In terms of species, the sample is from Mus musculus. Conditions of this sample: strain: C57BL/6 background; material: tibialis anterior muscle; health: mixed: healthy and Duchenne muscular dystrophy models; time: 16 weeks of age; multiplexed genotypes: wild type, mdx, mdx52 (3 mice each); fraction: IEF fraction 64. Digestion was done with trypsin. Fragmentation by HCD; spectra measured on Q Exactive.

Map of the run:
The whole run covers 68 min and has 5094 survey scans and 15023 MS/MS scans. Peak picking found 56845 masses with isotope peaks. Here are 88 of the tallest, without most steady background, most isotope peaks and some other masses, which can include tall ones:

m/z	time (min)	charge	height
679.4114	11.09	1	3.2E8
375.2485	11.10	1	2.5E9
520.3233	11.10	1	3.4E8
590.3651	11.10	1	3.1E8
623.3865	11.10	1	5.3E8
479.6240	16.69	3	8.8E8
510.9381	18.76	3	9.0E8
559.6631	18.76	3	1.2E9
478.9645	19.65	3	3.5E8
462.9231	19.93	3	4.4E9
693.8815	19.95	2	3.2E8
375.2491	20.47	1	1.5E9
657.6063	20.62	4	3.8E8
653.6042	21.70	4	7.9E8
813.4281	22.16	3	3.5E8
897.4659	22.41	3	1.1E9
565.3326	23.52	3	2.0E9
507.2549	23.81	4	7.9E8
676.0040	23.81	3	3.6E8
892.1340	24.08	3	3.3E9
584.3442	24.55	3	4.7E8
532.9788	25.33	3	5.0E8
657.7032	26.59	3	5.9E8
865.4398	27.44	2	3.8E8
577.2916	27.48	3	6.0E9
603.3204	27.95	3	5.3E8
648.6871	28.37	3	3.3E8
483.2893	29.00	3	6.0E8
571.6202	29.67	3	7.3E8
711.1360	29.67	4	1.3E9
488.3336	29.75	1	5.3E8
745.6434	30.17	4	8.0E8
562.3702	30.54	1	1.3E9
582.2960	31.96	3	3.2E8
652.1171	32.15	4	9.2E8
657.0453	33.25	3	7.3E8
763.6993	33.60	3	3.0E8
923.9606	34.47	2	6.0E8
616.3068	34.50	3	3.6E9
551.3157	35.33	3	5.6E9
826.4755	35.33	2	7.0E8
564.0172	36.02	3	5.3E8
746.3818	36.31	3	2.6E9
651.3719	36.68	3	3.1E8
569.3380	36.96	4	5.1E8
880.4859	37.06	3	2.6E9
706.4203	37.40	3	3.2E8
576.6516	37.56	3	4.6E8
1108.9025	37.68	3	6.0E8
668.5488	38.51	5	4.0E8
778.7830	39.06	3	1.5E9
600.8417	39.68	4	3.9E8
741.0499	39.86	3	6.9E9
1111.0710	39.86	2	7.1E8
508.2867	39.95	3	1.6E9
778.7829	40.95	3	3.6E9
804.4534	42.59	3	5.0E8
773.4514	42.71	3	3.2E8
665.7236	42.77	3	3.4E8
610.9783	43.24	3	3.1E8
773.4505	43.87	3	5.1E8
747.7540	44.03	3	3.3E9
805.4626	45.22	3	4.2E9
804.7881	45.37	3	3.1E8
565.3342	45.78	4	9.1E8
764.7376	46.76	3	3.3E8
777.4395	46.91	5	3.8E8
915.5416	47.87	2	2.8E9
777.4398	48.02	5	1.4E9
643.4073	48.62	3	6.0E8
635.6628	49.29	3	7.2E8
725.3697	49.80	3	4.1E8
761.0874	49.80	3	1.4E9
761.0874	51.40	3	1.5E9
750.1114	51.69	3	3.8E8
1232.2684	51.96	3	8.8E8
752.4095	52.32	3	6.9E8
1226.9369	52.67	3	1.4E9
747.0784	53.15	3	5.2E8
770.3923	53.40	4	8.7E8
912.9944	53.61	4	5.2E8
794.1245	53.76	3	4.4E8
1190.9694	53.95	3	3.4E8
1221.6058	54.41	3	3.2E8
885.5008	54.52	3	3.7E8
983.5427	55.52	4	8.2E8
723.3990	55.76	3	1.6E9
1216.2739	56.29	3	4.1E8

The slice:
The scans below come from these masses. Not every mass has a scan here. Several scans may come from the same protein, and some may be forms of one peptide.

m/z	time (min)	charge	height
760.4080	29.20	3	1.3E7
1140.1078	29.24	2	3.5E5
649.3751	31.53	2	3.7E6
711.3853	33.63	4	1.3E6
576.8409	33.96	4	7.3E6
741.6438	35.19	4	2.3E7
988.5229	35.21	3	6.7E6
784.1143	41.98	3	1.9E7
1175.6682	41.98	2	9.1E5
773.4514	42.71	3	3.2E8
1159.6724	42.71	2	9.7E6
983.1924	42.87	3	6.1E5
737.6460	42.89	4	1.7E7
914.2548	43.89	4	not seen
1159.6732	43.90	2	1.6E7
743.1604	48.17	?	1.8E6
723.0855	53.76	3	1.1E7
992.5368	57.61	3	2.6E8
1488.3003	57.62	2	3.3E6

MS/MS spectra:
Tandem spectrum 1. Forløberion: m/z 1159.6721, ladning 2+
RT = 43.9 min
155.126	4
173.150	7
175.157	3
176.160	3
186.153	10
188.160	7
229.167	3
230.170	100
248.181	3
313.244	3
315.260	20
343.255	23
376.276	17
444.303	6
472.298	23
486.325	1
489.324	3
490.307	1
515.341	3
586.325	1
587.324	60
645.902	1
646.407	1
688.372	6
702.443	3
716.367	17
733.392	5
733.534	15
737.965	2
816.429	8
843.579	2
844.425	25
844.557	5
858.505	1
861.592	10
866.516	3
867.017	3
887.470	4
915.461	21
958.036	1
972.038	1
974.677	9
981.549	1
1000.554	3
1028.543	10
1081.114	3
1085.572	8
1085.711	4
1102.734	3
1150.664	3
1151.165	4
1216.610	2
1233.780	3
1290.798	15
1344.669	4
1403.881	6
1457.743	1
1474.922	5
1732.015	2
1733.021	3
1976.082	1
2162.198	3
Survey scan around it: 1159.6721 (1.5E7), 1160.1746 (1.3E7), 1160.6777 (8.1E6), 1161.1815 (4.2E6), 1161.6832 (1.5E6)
Best candidate: (tmt)-IEDEQALGMQLQK(tmt)K(tmt) (0.99)
Peak labels: 230.170 [whole tag], 315.260 [a1], 343.255 [b1], 376.276 [y1], 444.303 [a2], 472.298 [b2], 486.325 [int(QK(tmt))], 587.324 [b3], 645.902 [y7++], 646.407 [y7++ iso1], 688.372 [a4], 702.443 [y8++], 716.367 [b4], 733.534 [y2], 737.965 [y9++], 816.429 [a5], 843.579 [y3-H2O], 844.425 [b5], 861.592 [y3], 866.516 [y11++], 867.017 [y11++ iso1], 887.470 [a6], 915.461 [b6], 972.038 [b13++], 974.677 [y4], 1000.554 [a7], 1028.543 [b7], 1085.572 [b8], 1085.711 [y5-NH3], 1102.734 [y5], 1150.664 [precursor-H2O++], 1151.165 [precursor-NH3++], 1216.610 [b9], 1233.780 [y6], 1290.798 [y7], 1344.669 [b10], 1403.881 [y8], 1457.743 [b11], 1474.922 [y9], 1732.015 [y11], 1733.021 [y11 iso1], 1976.082 [y13]

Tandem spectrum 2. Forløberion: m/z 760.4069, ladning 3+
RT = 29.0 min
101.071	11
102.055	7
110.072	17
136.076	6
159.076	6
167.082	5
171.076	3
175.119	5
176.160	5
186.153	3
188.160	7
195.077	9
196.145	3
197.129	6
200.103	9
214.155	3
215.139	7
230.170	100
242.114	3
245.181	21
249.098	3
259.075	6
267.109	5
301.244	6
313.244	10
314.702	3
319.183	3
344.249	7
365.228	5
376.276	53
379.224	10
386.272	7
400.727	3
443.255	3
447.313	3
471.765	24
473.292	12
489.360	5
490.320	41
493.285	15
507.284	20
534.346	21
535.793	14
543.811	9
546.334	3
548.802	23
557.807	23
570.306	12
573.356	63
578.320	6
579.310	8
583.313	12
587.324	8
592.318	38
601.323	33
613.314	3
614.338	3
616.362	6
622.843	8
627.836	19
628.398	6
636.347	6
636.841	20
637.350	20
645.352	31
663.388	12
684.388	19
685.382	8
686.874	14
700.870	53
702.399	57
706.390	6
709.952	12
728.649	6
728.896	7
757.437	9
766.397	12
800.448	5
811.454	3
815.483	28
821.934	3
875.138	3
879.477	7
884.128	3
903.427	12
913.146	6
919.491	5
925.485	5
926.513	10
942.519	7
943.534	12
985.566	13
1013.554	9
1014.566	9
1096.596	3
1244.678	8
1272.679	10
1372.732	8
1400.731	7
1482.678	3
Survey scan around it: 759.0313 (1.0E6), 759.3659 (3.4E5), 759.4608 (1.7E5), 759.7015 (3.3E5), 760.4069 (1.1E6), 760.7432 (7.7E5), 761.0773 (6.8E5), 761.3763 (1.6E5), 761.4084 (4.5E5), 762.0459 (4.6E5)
Best candidate: (tmt)-RLEEAGGATSAQIEM(ox)NK(tmt) (0.99)
Peak labels: 101.071 [Q immonium], 102.055 [E immonium], 230.170 [whole tag], 314.702 [b3++], 319.183 [y3++], 376.276 [y1], 379.224 [b4++], 386.272 [b1], 443.255 [b6++], 471.765 [b7++], 473.292 [y2-NH3], 490.320 [y2], 507.284 [b8++], 548.802 [b9-H2O++], 557.807 [b9++], 573.356 [y3-CH4SO], 583.313 [y8++], 592.318 [b10-H2O++], 601.323 [b10++], 627.836 [b11-H2O++], 628.398 [b3], 636.841 [b11++], 637.350 [y3], 700.870 [b12++], 702.399 [y4-CH4SO], 757.437 [b4], 766.397 [y4], 811.454 [b5-NH3], 815.483 [y5-CH4SO], 821.934 [b14++], 879.477 [y5], 942.519 [b7], 985.566 [a8], 1013.554 [b8], 1014.566 [b8 iso1], 1096.596 [b9-H2O], 1244.678 [a11], 1272.679 [b11], 1372.732 [a12], 1400.731 [b12]

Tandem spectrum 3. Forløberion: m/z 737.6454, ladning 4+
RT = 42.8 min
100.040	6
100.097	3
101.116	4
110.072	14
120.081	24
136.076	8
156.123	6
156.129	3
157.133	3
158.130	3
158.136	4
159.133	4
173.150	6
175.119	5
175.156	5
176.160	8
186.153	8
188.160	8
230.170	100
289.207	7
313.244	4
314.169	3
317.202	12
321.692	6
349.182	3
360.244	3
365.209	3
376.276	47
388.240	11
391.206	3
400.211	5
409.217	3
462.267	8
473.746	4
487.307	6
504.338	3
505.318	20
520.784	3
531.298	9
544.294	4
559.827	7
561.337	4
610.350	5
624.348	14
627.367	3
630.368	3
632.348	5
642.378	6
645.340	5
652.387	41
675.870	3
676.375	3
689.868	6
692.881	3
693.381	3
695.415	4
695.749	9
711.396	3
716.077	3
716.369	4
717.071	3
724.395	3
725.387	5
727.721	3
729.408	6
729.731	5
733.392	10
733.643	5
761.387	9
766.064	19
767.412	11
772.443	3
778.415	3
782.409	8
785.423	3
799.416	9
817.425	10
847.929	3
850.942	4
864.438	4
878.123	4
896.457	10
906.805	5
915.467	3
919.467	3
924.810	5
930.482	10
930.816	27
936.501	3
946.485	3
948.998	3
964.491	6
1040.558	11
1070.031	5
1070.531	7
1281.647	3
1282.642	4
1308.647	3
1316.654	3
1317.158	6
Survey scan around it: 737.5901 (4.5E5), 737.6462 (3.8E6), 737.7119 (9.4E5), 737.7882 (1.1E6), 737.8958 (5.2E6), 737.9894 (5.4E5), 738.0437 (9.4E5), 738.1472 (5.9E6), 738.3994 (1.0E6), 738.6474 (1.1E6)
Best candidate: (tmt)-SAE(me)TEK(tmt)EMANMK(tmt)EDFEK(tmt) (0.90)
Peak labels: 120.081 [F immonium], 230.170 [whole tag], 289.207 [a1], 317.202 [b1], 360.244 [a2], 376.276 [y1], 388.240 [b2], 487.307 [y2-H2O], 505.318 [y2], 531.298 [b3], 559.827 [b6++], 624.348 [b7++], 627.367 [y6++], 632.348 [b4], 652.387 [y3], 689.868 [b8++], 692.881 [y7++], 693.381 [y7++ iso1], 725.387 [b9++], 727.721 [b13+++], 729.731 [y12+++], 733.392 [precursor-NH3++++], 733.643 [precursor-NH3++++ iso1], 761.387 [b5], 766.064 [b14+++], 767.412 [y4], 782.409 [b10++], 785.423 [y9++], 847.929 [b11++], 850.942 [y10++], 896.457 [y5], 915.467 [y11++]

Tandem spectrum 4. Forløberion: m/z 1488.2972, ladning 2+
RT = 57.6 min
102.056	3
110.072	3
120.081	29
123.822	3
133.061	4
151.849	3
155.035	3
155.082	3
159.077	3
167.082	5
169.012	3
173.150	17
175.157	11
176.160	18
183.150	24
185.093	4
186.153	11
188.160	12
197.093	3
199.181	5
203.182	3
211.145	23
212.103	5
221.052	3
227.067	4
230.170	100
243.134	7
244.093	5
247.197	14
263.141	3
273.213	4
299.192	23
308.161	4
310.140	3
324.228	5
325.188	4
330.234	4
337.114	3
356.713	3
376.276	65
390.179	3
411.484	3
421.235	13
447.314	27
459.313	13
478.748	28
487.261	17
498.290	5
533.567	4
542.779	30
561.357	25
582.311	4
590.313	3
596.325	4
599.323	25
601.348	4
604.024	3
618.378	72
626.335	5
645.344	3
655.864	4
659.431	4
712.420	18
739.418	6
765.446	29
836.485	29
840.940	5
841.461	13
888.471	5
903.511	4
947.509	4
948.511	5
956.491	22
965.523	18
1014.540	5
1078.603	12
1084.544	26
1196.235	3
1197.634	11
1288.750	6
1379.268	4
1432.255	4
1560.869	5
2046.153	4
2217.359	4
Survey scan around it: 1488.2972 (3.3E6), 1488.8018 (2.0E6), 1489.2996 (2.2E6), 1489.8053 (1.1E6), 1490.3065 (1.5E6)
Best candidate: (tmt)-M(ox)QGTLEDQIIQANPLLEAFGNAK(tmt) (0.90)
Peak labels: 102.056 [E immonium], 120.081 [F immonium], 230.170 [whole tag], 324.228 [int(PLL)], 325.188 [int(NPL)], 376.276 [y1], 390.179 [int(AFGN)], 447.314 [y2], 498.290 [b3-CH4SO], 561.357 [y3], 601.348 [y4-NH3], 618.378 [y4], 712.420 [b5-CH4SO], 765.446 [y5], 836.485 [y6], 841.461 [b6-CH4SO], 947.509 [y7-H2O], 948.511 [y7-H2O iso1], 956.491 [b7-CH4SO], 965.523 [y7], 1078.603 [y8], 1084.544 [b8-CH4SO], 1197.634 [b9-CH4SO], 1288.750 [y10]

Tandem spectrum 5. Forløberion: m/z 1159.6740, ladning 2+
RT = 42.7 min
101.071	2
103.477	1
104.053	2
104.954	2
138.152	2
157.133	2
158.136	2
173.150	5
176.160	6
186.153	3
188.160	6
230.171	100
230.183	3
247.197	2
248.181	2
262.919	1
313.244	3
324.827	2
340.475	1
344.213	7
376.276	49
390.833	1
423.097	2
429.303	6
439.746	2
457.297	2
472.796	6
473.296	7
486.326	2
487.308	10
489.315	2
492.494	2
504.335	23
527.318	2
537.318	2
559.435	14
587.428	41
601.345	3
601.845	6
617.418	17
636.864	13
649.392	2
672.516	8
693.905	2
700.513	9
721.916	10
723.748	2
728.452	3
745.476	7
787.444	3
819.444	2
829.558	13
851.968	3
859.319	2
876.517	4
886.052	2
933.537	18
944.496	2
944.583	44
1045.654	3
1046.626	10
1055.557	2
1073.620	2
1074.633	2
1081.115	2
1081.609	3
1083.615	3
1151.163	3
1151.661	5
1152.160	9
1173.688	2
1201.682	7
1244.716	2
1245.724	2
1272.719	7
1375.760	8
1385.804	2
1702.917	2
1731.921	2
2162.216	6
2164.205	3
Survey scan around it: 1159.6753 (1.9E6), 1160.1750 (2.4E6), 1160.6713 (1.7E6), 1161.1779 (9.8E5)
Best candidate: (tmt)-K(tmt)IEDEQALGMQLQK(tmt) (0.99)
Peak labels: 101.071 [Q immonium], 104.053 [M immonium], 230.171 [whole tag], 376.276 [y1], 486.326 [y2-H2O], 487.308 [y2-NH3], 504.335 [y2], 559.435 [a1], 587.428 [b1], 617.418 [y3], 636.864 [b7++], 672.516 [a2], 700.513 [b2], 721.916 [b9++], 728.452 [y4-NH3], 745.476 [y4], 787.444 [b10++], 829.558 [b3], 876.517 [y5], 933.537 [y6], 944.583 [b4], 1046.626 [y7], 1073.620 [b5], 1151.163 [precursor-NH3++], 1151.661 [precursor-NH3++ iso1], 1152.160 [precursor-NH3++ iso2], 1173.688 [a6], 1201.682 [b6], 1245.724 [y9], 1272.719 [b7], 1385.804 [b8], 1731.921 [y13]

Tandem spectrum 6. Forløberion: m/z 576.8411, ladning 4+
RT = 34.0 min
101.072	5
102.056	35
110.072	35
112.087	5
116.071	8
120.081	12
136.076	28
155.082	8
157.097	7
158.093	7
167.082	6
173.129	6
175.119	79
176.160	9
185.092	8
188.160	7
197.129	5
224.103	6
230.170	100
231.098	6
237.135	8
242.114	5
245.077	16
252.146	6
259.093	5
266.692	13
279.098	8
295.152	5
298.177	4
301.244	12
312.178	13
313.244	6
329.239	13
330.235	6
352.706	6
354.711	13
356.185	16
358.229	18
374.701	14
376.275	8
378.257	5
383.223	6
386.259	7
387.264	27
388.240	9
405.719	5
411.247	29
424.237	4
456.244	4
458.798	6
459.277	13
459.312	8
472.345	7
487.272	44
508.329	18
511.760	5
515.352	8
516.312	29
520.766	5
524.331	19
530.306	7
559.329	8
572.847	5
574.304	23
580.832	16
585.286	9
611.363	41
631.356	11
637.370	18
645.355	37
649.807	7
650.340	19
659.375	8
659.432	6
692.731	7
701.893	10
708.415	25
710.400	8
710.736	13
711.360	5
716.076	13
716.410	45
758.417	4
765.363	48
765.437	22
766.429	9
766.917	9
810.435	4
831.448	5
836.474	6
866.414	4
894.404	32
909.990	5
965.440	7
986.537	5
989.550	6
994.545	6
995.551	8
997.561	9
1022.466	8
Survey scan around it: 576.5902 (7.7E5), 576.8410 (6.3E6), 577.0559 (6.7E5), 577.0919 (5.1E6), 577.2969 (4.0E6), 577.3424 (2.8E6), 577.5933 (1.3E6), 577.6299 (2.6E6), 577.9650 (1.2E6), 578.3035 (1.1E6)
Best candidate: (tmt)-VTEK(tmt)DEEIEQIK(tmt)R (0.99)
Peak labels: 101.072 [Q immonium], 102.056 [E immonium], 112.087 [R-NH3 immonium], 158.093 [y1-NH3], 175.119 [y1], 230.170 [whole tag], 266.692 [y2++], 301.244 [a1], 329.239 [b1], 387.264 [y4++], 458.798 [b4++], 508.329 [y6++], 515.352 [y2-NH3], 516.312 [b5++], 559.329 [b3], 572.847 [y7++], 580.832 [b6++], 637.370 [y8++], 645.355 [b7++], 659.375 [y12+++], 701.893 [b8++]

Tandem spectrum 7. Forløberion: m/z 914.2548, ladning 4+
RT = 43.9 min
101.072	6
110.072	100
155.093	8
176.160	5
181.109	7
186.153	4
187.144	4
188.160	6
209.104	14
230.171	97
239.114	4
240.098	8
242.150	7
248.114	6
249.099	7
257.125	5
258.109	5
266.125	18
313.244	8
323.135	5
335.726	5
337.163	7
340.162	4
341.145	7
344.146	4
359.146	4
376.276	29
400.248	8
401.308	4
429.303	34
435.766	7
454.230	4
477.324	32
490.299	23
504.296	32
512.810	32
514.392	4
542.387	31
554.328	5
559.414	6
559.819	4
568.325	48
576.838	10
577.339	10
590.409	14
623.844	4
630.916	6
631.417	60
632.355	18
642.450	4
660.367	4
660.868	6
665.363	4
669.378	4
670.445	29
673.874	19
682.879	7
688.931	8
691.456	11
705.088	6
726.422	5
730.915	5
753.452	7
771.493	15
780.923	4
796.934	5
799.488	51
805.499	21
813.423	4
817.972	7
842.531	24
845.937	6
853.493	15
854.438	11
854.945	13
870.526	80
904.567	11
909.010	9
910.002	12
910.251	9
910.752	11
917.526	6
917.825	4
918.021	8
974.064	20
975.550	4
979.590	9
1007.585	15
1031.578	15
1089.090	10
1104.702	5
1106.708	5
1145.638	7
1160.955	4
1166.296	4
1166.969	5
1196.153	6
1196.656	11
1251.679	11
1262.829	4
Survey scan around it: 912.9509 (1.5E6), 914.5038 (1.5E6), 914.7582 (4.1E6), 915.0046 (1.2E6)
Best candidate: K(tmt)ALQEAHQQTLDDLQAEEDK(tmt)VNTLTK(tmt) (0.99)
Peak labels: 101.072 [Q immonium], 110.072 [H immonium], 181.109 [int(AH-CO)], 209.104 [int(AH)], 230.171 [whole tag], 240.098 [int(QE-H2O)], 242.150 [int(LQ)], 257.125 [int(QQ)], 258.109 [int(QE)], 266.125 [int(HQ)], 335.726 [b4++], 337.163 [int(AHQ)], 344.146 [int(LDD)], 376.276 [y1], 400.248 [b5++], 401.308 [a2], 429.303 [b2], 435.766 [b6++], 477.324 [y2], 504.296 [b7++], 514.392 [a3], 542.387 [b3], 568.325 [b8++], 590.409 [y3], 623.844 [b9-NH3++], 631.417 [y7++], 632.355 [b9++], 642.450 [a4], 670.445 [b4], 673.874 [b10-H2O++], 682.879 [b10++], 688.931 [y8++], 691.456 [y4], 730.915 [b11-NH3++], 753.452 [y9++], 771.493 [a5], 796.934 [b12++], 799.488 [b5], 805.499 [y5], 817.972 [y10++], 842.531 [a6], 845.937 [b13-NH3++], 853.493 [y11++], 870.526 [b6], 904.567 [y6], 909.010 [y12-NH3++], 910.002 [precursor-NH3++++], 910.251 [precursor-NH3++++ iso1], 917.526 [y12++], 918.021 [y12++ iso1], 974.064 [y13++], 979.590 [a7], 1007.585 [b7], 1031.578 [y14++], 1089.090 [y15++], 1145.638 [y16++], 1196.153 [y17++], 1196.656 [y17++ iso1], 1251.679 [y18-NH3++]

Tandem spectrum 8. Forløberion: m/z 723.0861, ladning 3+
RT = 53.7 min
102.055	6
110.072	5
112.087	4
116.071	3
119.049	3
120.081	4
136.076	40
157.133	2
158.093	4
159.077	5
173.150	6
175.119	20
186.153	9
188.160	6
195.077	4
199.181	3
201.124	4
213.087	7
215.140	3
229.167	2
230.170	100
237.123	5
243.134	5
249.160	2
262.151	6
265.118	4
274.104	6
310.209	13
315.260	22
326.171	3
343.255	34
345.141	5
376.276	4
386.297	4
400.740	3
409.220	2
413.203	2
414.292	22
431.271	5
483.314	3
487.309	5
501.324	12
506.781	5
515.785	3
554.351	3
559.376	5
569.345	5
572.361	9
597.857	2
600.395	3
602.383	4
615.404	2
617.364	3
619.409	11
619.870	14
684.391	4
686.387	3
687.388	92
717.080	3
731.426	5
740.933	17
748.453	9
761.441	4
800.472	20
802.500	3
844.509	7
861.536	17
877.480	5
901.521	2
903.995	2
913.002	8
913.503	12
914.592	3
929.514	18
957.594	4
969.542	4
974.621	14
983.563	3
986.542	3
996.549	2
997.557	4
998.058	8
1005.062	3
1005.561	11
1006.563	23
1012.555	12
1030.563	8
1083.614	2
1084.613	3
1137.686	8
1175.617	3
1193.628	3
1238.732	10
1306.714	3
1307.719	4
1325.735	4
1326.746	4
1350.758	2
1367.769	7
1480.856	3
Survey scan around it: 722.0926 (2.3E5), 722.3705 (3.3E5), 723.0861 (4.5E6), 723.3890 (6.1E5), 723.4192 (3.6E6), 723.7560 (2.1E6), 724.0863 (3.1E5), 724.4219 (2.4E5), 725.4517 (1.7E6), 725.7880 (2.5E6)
Best candidate: (tmt)-LASADIETYLLEK(tmt)SR (0.99)
Peak labels: 102.055 [E immonium], 112.087 [R-NH3 immonium], 136.076 [Y immonium], 158.093 [y1-NH3], 159.077 [int(AS)], 175.119 [y1], 215.140 [int(IE-CO)], 230.170 [whole tag], 237.123 [int(TY-CO)], 243.134 [int(IE)], 262.151 [y2], 265.118 [int(TY)], 274.104 [int(SAD)], 310.209 [y3++], 315.260 [a1], 343.255 [b1], 345.141 [int(ASAD)], 386.297 [a2], 414.292 [b2], 431.271 [y5++], 483.314 [b3-H2O], 487.309 [int(EK(tmt))], 501.324 [b3], 554.351 [b4-H2O], 569.345 [y7++], 572.361 [b4], 600.395 [int(LEK(tmt))], 602.383 [y3-NH3], 619.409 [y3], 619.870 [y8++], 684.391 [y9++], 687.388 [b5], 717.080 [precursor-H2O+++], 731.426 [y4-NH3], 740.933 [y10++], 748.453 [y4], 800.472 [b6], 844.509 [y5-NH3], 861.536 [y5], 877.480 [y13++], 901.521 [a7], 903.995 [y14-H2O++], 913.002 [y14++], 913.503 [y14++ iso1], 929.514 [b7], 957.594 [y6-NH3], 974.621 [y6], 1012.555 [b8-H2O], 1030.563 [b8], 1137.686 [y7], 1175.617 [b9-H2O], 1193.628 [b9], 1238.732 [y8], 1306.714 [b10], 1307.719 [b10 iso1], 1350.758 [y9-NH3], 1367.769 [y9], 1480.856 [y10]

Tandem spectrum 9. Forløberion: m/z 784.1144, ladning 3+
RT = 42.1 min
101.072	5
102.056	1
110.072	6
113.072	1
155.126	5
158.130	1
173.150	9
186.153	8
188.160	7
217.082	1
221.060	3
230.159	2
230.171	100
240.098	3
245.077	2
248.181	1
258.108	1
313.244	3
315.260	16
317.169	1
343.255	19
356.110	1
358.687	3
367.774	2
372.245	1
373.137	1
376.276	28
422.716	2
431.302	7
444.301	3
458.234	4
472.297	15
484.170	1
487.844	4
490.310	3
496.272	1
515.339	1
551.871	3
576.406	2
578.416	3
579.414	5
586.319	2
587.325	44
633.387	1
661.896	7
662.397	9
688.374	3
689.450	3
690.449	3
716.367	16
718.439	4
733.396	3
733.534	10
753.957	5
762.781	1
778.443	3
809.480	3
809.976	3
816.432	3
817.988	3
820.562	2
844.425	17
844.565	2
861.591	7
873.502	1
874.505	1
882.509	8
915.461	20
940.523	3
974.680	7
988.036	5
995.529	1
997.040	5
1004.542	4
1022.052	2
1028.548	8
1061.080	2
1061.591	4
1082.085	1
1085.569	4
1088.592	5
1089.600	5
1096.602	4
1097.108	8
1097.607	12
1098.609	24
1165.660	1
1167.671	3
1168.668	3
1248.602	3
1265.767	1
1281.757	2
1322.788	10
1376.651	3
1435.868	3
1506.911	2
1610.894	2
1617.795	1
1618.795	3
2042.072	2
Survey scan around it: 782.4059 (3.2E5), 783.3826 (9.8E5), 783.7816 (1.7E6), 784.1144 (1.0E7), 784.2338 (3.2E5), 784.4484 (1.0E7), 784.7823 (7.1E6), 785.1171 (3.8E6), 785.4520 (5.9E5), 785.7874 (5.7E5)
Relative to scan 1, this peptide measures about 31.99 Da heavier. The peaks in common include scan 1's b5, b6, b7, b8, y1, y2, y3 and y4. Shifted by that mass, divided by the ion's charge: that scan's b9 to 1248.602, b10 to 1376.651, b13++ to 988.036, y6 to 1265.767, y7 to 1322.788.
Best candidate: (tmt)-IEDEQALGM(diox)QLQK(tmt)K(tmt) (0.90)
Peak labels: 101.072 [Q immonium], 102.056 [E immonium], 217.082 [int(ED-CO)], 221.060 [int(GM(diox))], 230.171 [whole tag], 240.098 [int(EQ-H2O)], 245.077 [int(ED)], 258.108 [int(EQ)], 315.260 [a1], 343.255 [b1], 373.137 [int(DEQ)], 376.276 [y1], 431.302 [y3++], 444.301 [a2], 472.297 [b2], 487.844 [y4++], 551.871 [y5++], 587.325 [b3], 633.387 [y6++], 661.896 [y7++], 662.397 [y7++ iso1], 688.374 [a4], 716.367 [b4], 718.439 [y8++], 733.534 [y2], 753.957 [y9++], 778.443 [precursor-NH3+++], 809.480 [y10-NH3++], 809.976 [y10-NH3++ iso1], 816.432 [a5], 817.988 [y10++], 844.425 [b5], 844.565 [y3-NH3], 861.591 [y3], 873.502 [y11-H2O++], 882.509 [y11++], 915.461 [b6], 974.680 [y4], 988.036 [b13++], 995.529 [y13-H2O++], 1004.542 [y13++], 1028.548 [b7], 1085.569 [b8], 1248.602 [b9], 1265.767 [y6], 1322.788 [y7], 1376.651 [b10], 1435.868 [y8], 1506.911 [y9], 1617.795 [b12]

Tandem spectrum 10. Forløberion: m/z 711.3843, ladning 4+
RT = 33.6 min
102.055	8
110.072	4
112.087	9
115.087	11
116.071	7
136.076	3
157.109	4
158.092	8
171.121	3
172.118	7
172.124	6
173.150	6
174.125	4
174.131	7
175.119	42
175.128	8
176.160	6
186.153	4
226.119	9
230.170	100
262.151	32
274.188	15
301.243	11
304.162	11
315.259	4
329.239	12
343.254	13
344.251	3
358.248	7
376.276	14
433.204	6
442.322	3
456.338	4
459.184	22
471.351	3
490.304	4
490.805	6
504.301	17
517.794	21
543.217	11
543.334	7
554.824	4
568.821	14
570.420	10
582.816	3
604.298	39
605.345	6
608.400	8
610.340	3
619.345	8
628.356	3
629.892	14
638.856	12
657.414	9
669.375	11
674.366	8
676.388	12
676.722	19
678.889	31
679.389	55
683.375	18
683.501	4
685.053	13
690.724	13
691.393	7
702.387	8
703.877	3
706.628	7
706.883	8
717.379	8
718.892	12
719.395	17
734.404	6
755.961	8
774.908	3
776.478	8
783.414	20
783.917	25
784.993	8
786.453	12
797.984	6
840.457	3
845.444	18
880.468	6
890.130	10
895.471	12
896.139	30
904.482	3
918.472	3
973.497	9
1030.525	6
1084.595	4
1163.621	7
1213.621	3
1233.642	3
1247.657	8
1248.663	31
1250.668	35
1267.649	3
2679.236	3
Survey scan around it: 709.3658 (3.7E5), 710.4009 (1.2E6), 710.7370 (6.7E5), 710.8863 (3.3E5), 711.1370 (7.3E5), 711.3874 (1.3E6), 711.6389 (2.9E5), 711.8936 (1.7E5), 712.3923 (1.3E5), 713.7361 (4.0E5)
Best candidate: (tmt)-QK(tmt)YEETQAELEASQK(tmt)ESR at M+1 (0.90)
Peak labels: 102.055 [E immonium], 112.087 [R-NH3 immonium], 136.076 [Y immonium], 157.109 [y1-H2O], 158.092 [y1-NH3], 175.119 [y1], 230.170 [whole tag], 262.151 [y2], 358.248 [b2++], 504.301 [b4++], 517.794 [y7++], 568.821 [b5++], 610.340 [b6-H2O++], 619.345 [b6++], 638.856 [y9++], 674.366 [b7-H2O++], 683.375 [b7++], 706.628 [precursor-H2O++++], 706.883 [precursor-NH3++++], 718.892 [b8++], 719.395 [b8++ iso1], 774.908 [b9-NH3++], 783.414 [b9++], 783.917 [b9++ iso1], 895.471 [b11-H2O++], 904.482 [b11++], 1163.621 [y8], 1233.642 [y17-H2O++]

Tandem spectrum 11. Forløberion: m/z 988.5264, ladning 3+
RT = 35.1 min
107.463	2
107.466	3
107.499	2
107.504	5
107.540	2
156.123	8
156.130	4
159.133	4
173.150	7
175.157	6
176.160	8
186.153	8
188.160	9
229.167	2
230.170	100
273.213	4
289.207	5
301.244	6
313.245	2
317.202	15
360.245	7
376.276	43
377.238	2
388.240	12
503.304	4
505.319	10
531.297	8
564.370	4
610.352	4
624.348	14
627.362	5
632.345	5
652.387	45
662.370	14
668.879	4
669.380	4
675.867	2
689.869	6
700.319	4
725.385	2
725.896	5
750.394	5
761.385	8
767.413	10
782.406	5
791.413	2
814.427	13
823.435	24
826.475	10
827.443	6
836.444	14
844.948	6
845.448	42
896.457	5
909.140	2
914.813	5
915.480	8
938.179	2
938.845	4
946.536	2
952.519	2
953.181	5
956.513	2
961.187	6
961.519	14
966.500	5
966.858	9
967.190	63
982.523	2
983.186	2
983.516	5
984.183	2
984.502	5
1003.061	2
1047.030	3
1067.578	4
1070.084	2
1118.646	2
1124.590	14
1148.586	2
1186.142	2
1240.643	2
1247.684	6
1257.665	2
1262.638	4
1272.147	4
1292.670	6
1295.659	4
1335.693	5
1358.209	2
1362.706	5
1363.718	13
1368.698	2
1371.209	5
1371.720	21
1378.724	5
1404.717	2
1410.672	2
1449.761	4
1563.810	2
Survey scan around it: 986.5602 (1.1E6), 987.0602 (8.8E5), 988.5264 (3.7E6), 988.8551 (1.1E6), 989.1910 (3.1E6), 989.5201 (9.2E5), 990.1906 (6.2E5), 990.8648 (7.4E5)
Against scan 3, this peptide measures about 16.00 Da heavier. The peaks in common include scan 3's b9++, b10++, y1, y2, y3, y4, y5 and y6++.
Best candidate: (tmt)-SAE(me)TEK(tmt)EMANM(ox)K(tmt)EDFEK(tmt) (0.90)
Peak labels: 230.170 [whole tag], 289.207 [a1], 317.202 [b1], 360.245 [a2], 376.276 [y1], 388.240 [b2], 503.304 [a3], 505.319 [y2], 531.297 [b3], 624.348 [b7++], 627.362 [y6++], 632.345 [b4], 652.387 [y3], 689.869 [b8++], 725.385 [b9++], 750.394 [y4-NH3], 761.385 [b5], 767.413 [y4], 782.406 [b10++], 896.457 [y5], 967.190 [precursor-CH4SO+++], 982.523 [precursor-H2O+++], 1118.646 [b6], 1247.684 [b7], 1378.724 [b8], 1449.761 [b9], 1563.810 [b10]

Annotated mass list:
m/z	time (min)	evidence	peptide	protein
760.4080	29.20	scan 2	(tmt)-RLEEAGGATSAQIEM(ox)NK(tmt)	Myh4 (or a close relative)
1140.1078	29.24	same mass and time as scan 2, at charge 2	(tmt)-RLEEAGGATSAQIEM(ox)NK(tmt)	Myh4 (or a close relative)
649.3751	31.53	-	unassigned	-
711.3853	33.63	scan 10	(tmt)-QK(tmt)YEETQAELEASQK(tmt)ESR at M+1	Myh4
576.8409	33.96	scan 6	(tmt)-VTEK(tmt)DEEIEQIK(tmt)R	a variant or close relative of Myh4
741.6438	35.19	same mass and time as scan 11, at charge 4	(tmt)-SAE(me)TEK(tmt)EMANM(ox)K(tmt)EDFEK(tmt)	Myh4
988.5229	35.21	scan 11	(tmt)-SAE(me)TEK(tmt)EMANM(ox)K(tmt)EDFEK(tmt)	Myh4
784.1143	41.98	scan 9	(tmt)-IEDEQALGM(diox)QLQK(tmt)K(tmt)	Myh4 (or a close relative)
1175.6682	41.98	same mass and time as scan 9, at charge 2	(tmt)-IEDEQALGM(diox)QLQK(tmt)K(tmt)	Myh4 (or a close relative)
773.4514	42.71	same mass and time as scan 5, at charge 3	(tmt)-K(tmt)IEDEQALGMQLQK(tmt)	Myh4 (or a close relative)
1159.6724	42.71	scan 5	(tmt)-K(tmt)IEDEQALGMQLQK(tmt)	Myh4 (or a close relative)
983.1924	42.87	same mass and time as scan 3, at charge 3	(tmt)-SAE(me)TEK(tmt)EMANMK(tmt)EDFEK(tmt)	Myh4
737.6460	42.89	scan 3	(tmt)-SAE(me)TEK(tmt)EMANMK(tmt)EDFEK(tmt)	Myh4
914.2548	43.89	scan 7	K(tmt)ALQEAHQQTLDDLQAEEDK(tmt)VNTLTK(tmt)	Myh4 (or a close relative)
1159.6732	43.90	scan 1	(tmt)-IEDEQALGMQLQK(tmt)K(tmt)	Myh4 (or a close relative)
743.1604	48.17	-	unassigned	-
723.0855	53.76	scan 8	(tmt)-LASADIETYLLEK(tmt)SR	Myh4 (or a close relative)
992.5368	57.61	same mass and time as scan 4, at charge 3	(tmt)-M(ox)QGTLEDQIIQANPLLEAFGNAK(tmt)	a variant or close relative of Myh4
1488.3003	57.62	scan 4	(tmt)-M(ox)QGTLEDQIIQANPLLEAFGNAK(tmt)	a variant or close relative of Myh4

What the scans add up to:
- Scans 1, 2, 3, 4, 5, 6, 7, 8, 9, 10 and 11: 9 peptides of Myosin-4 (Myh4, Q5SX39) or of its close relatives.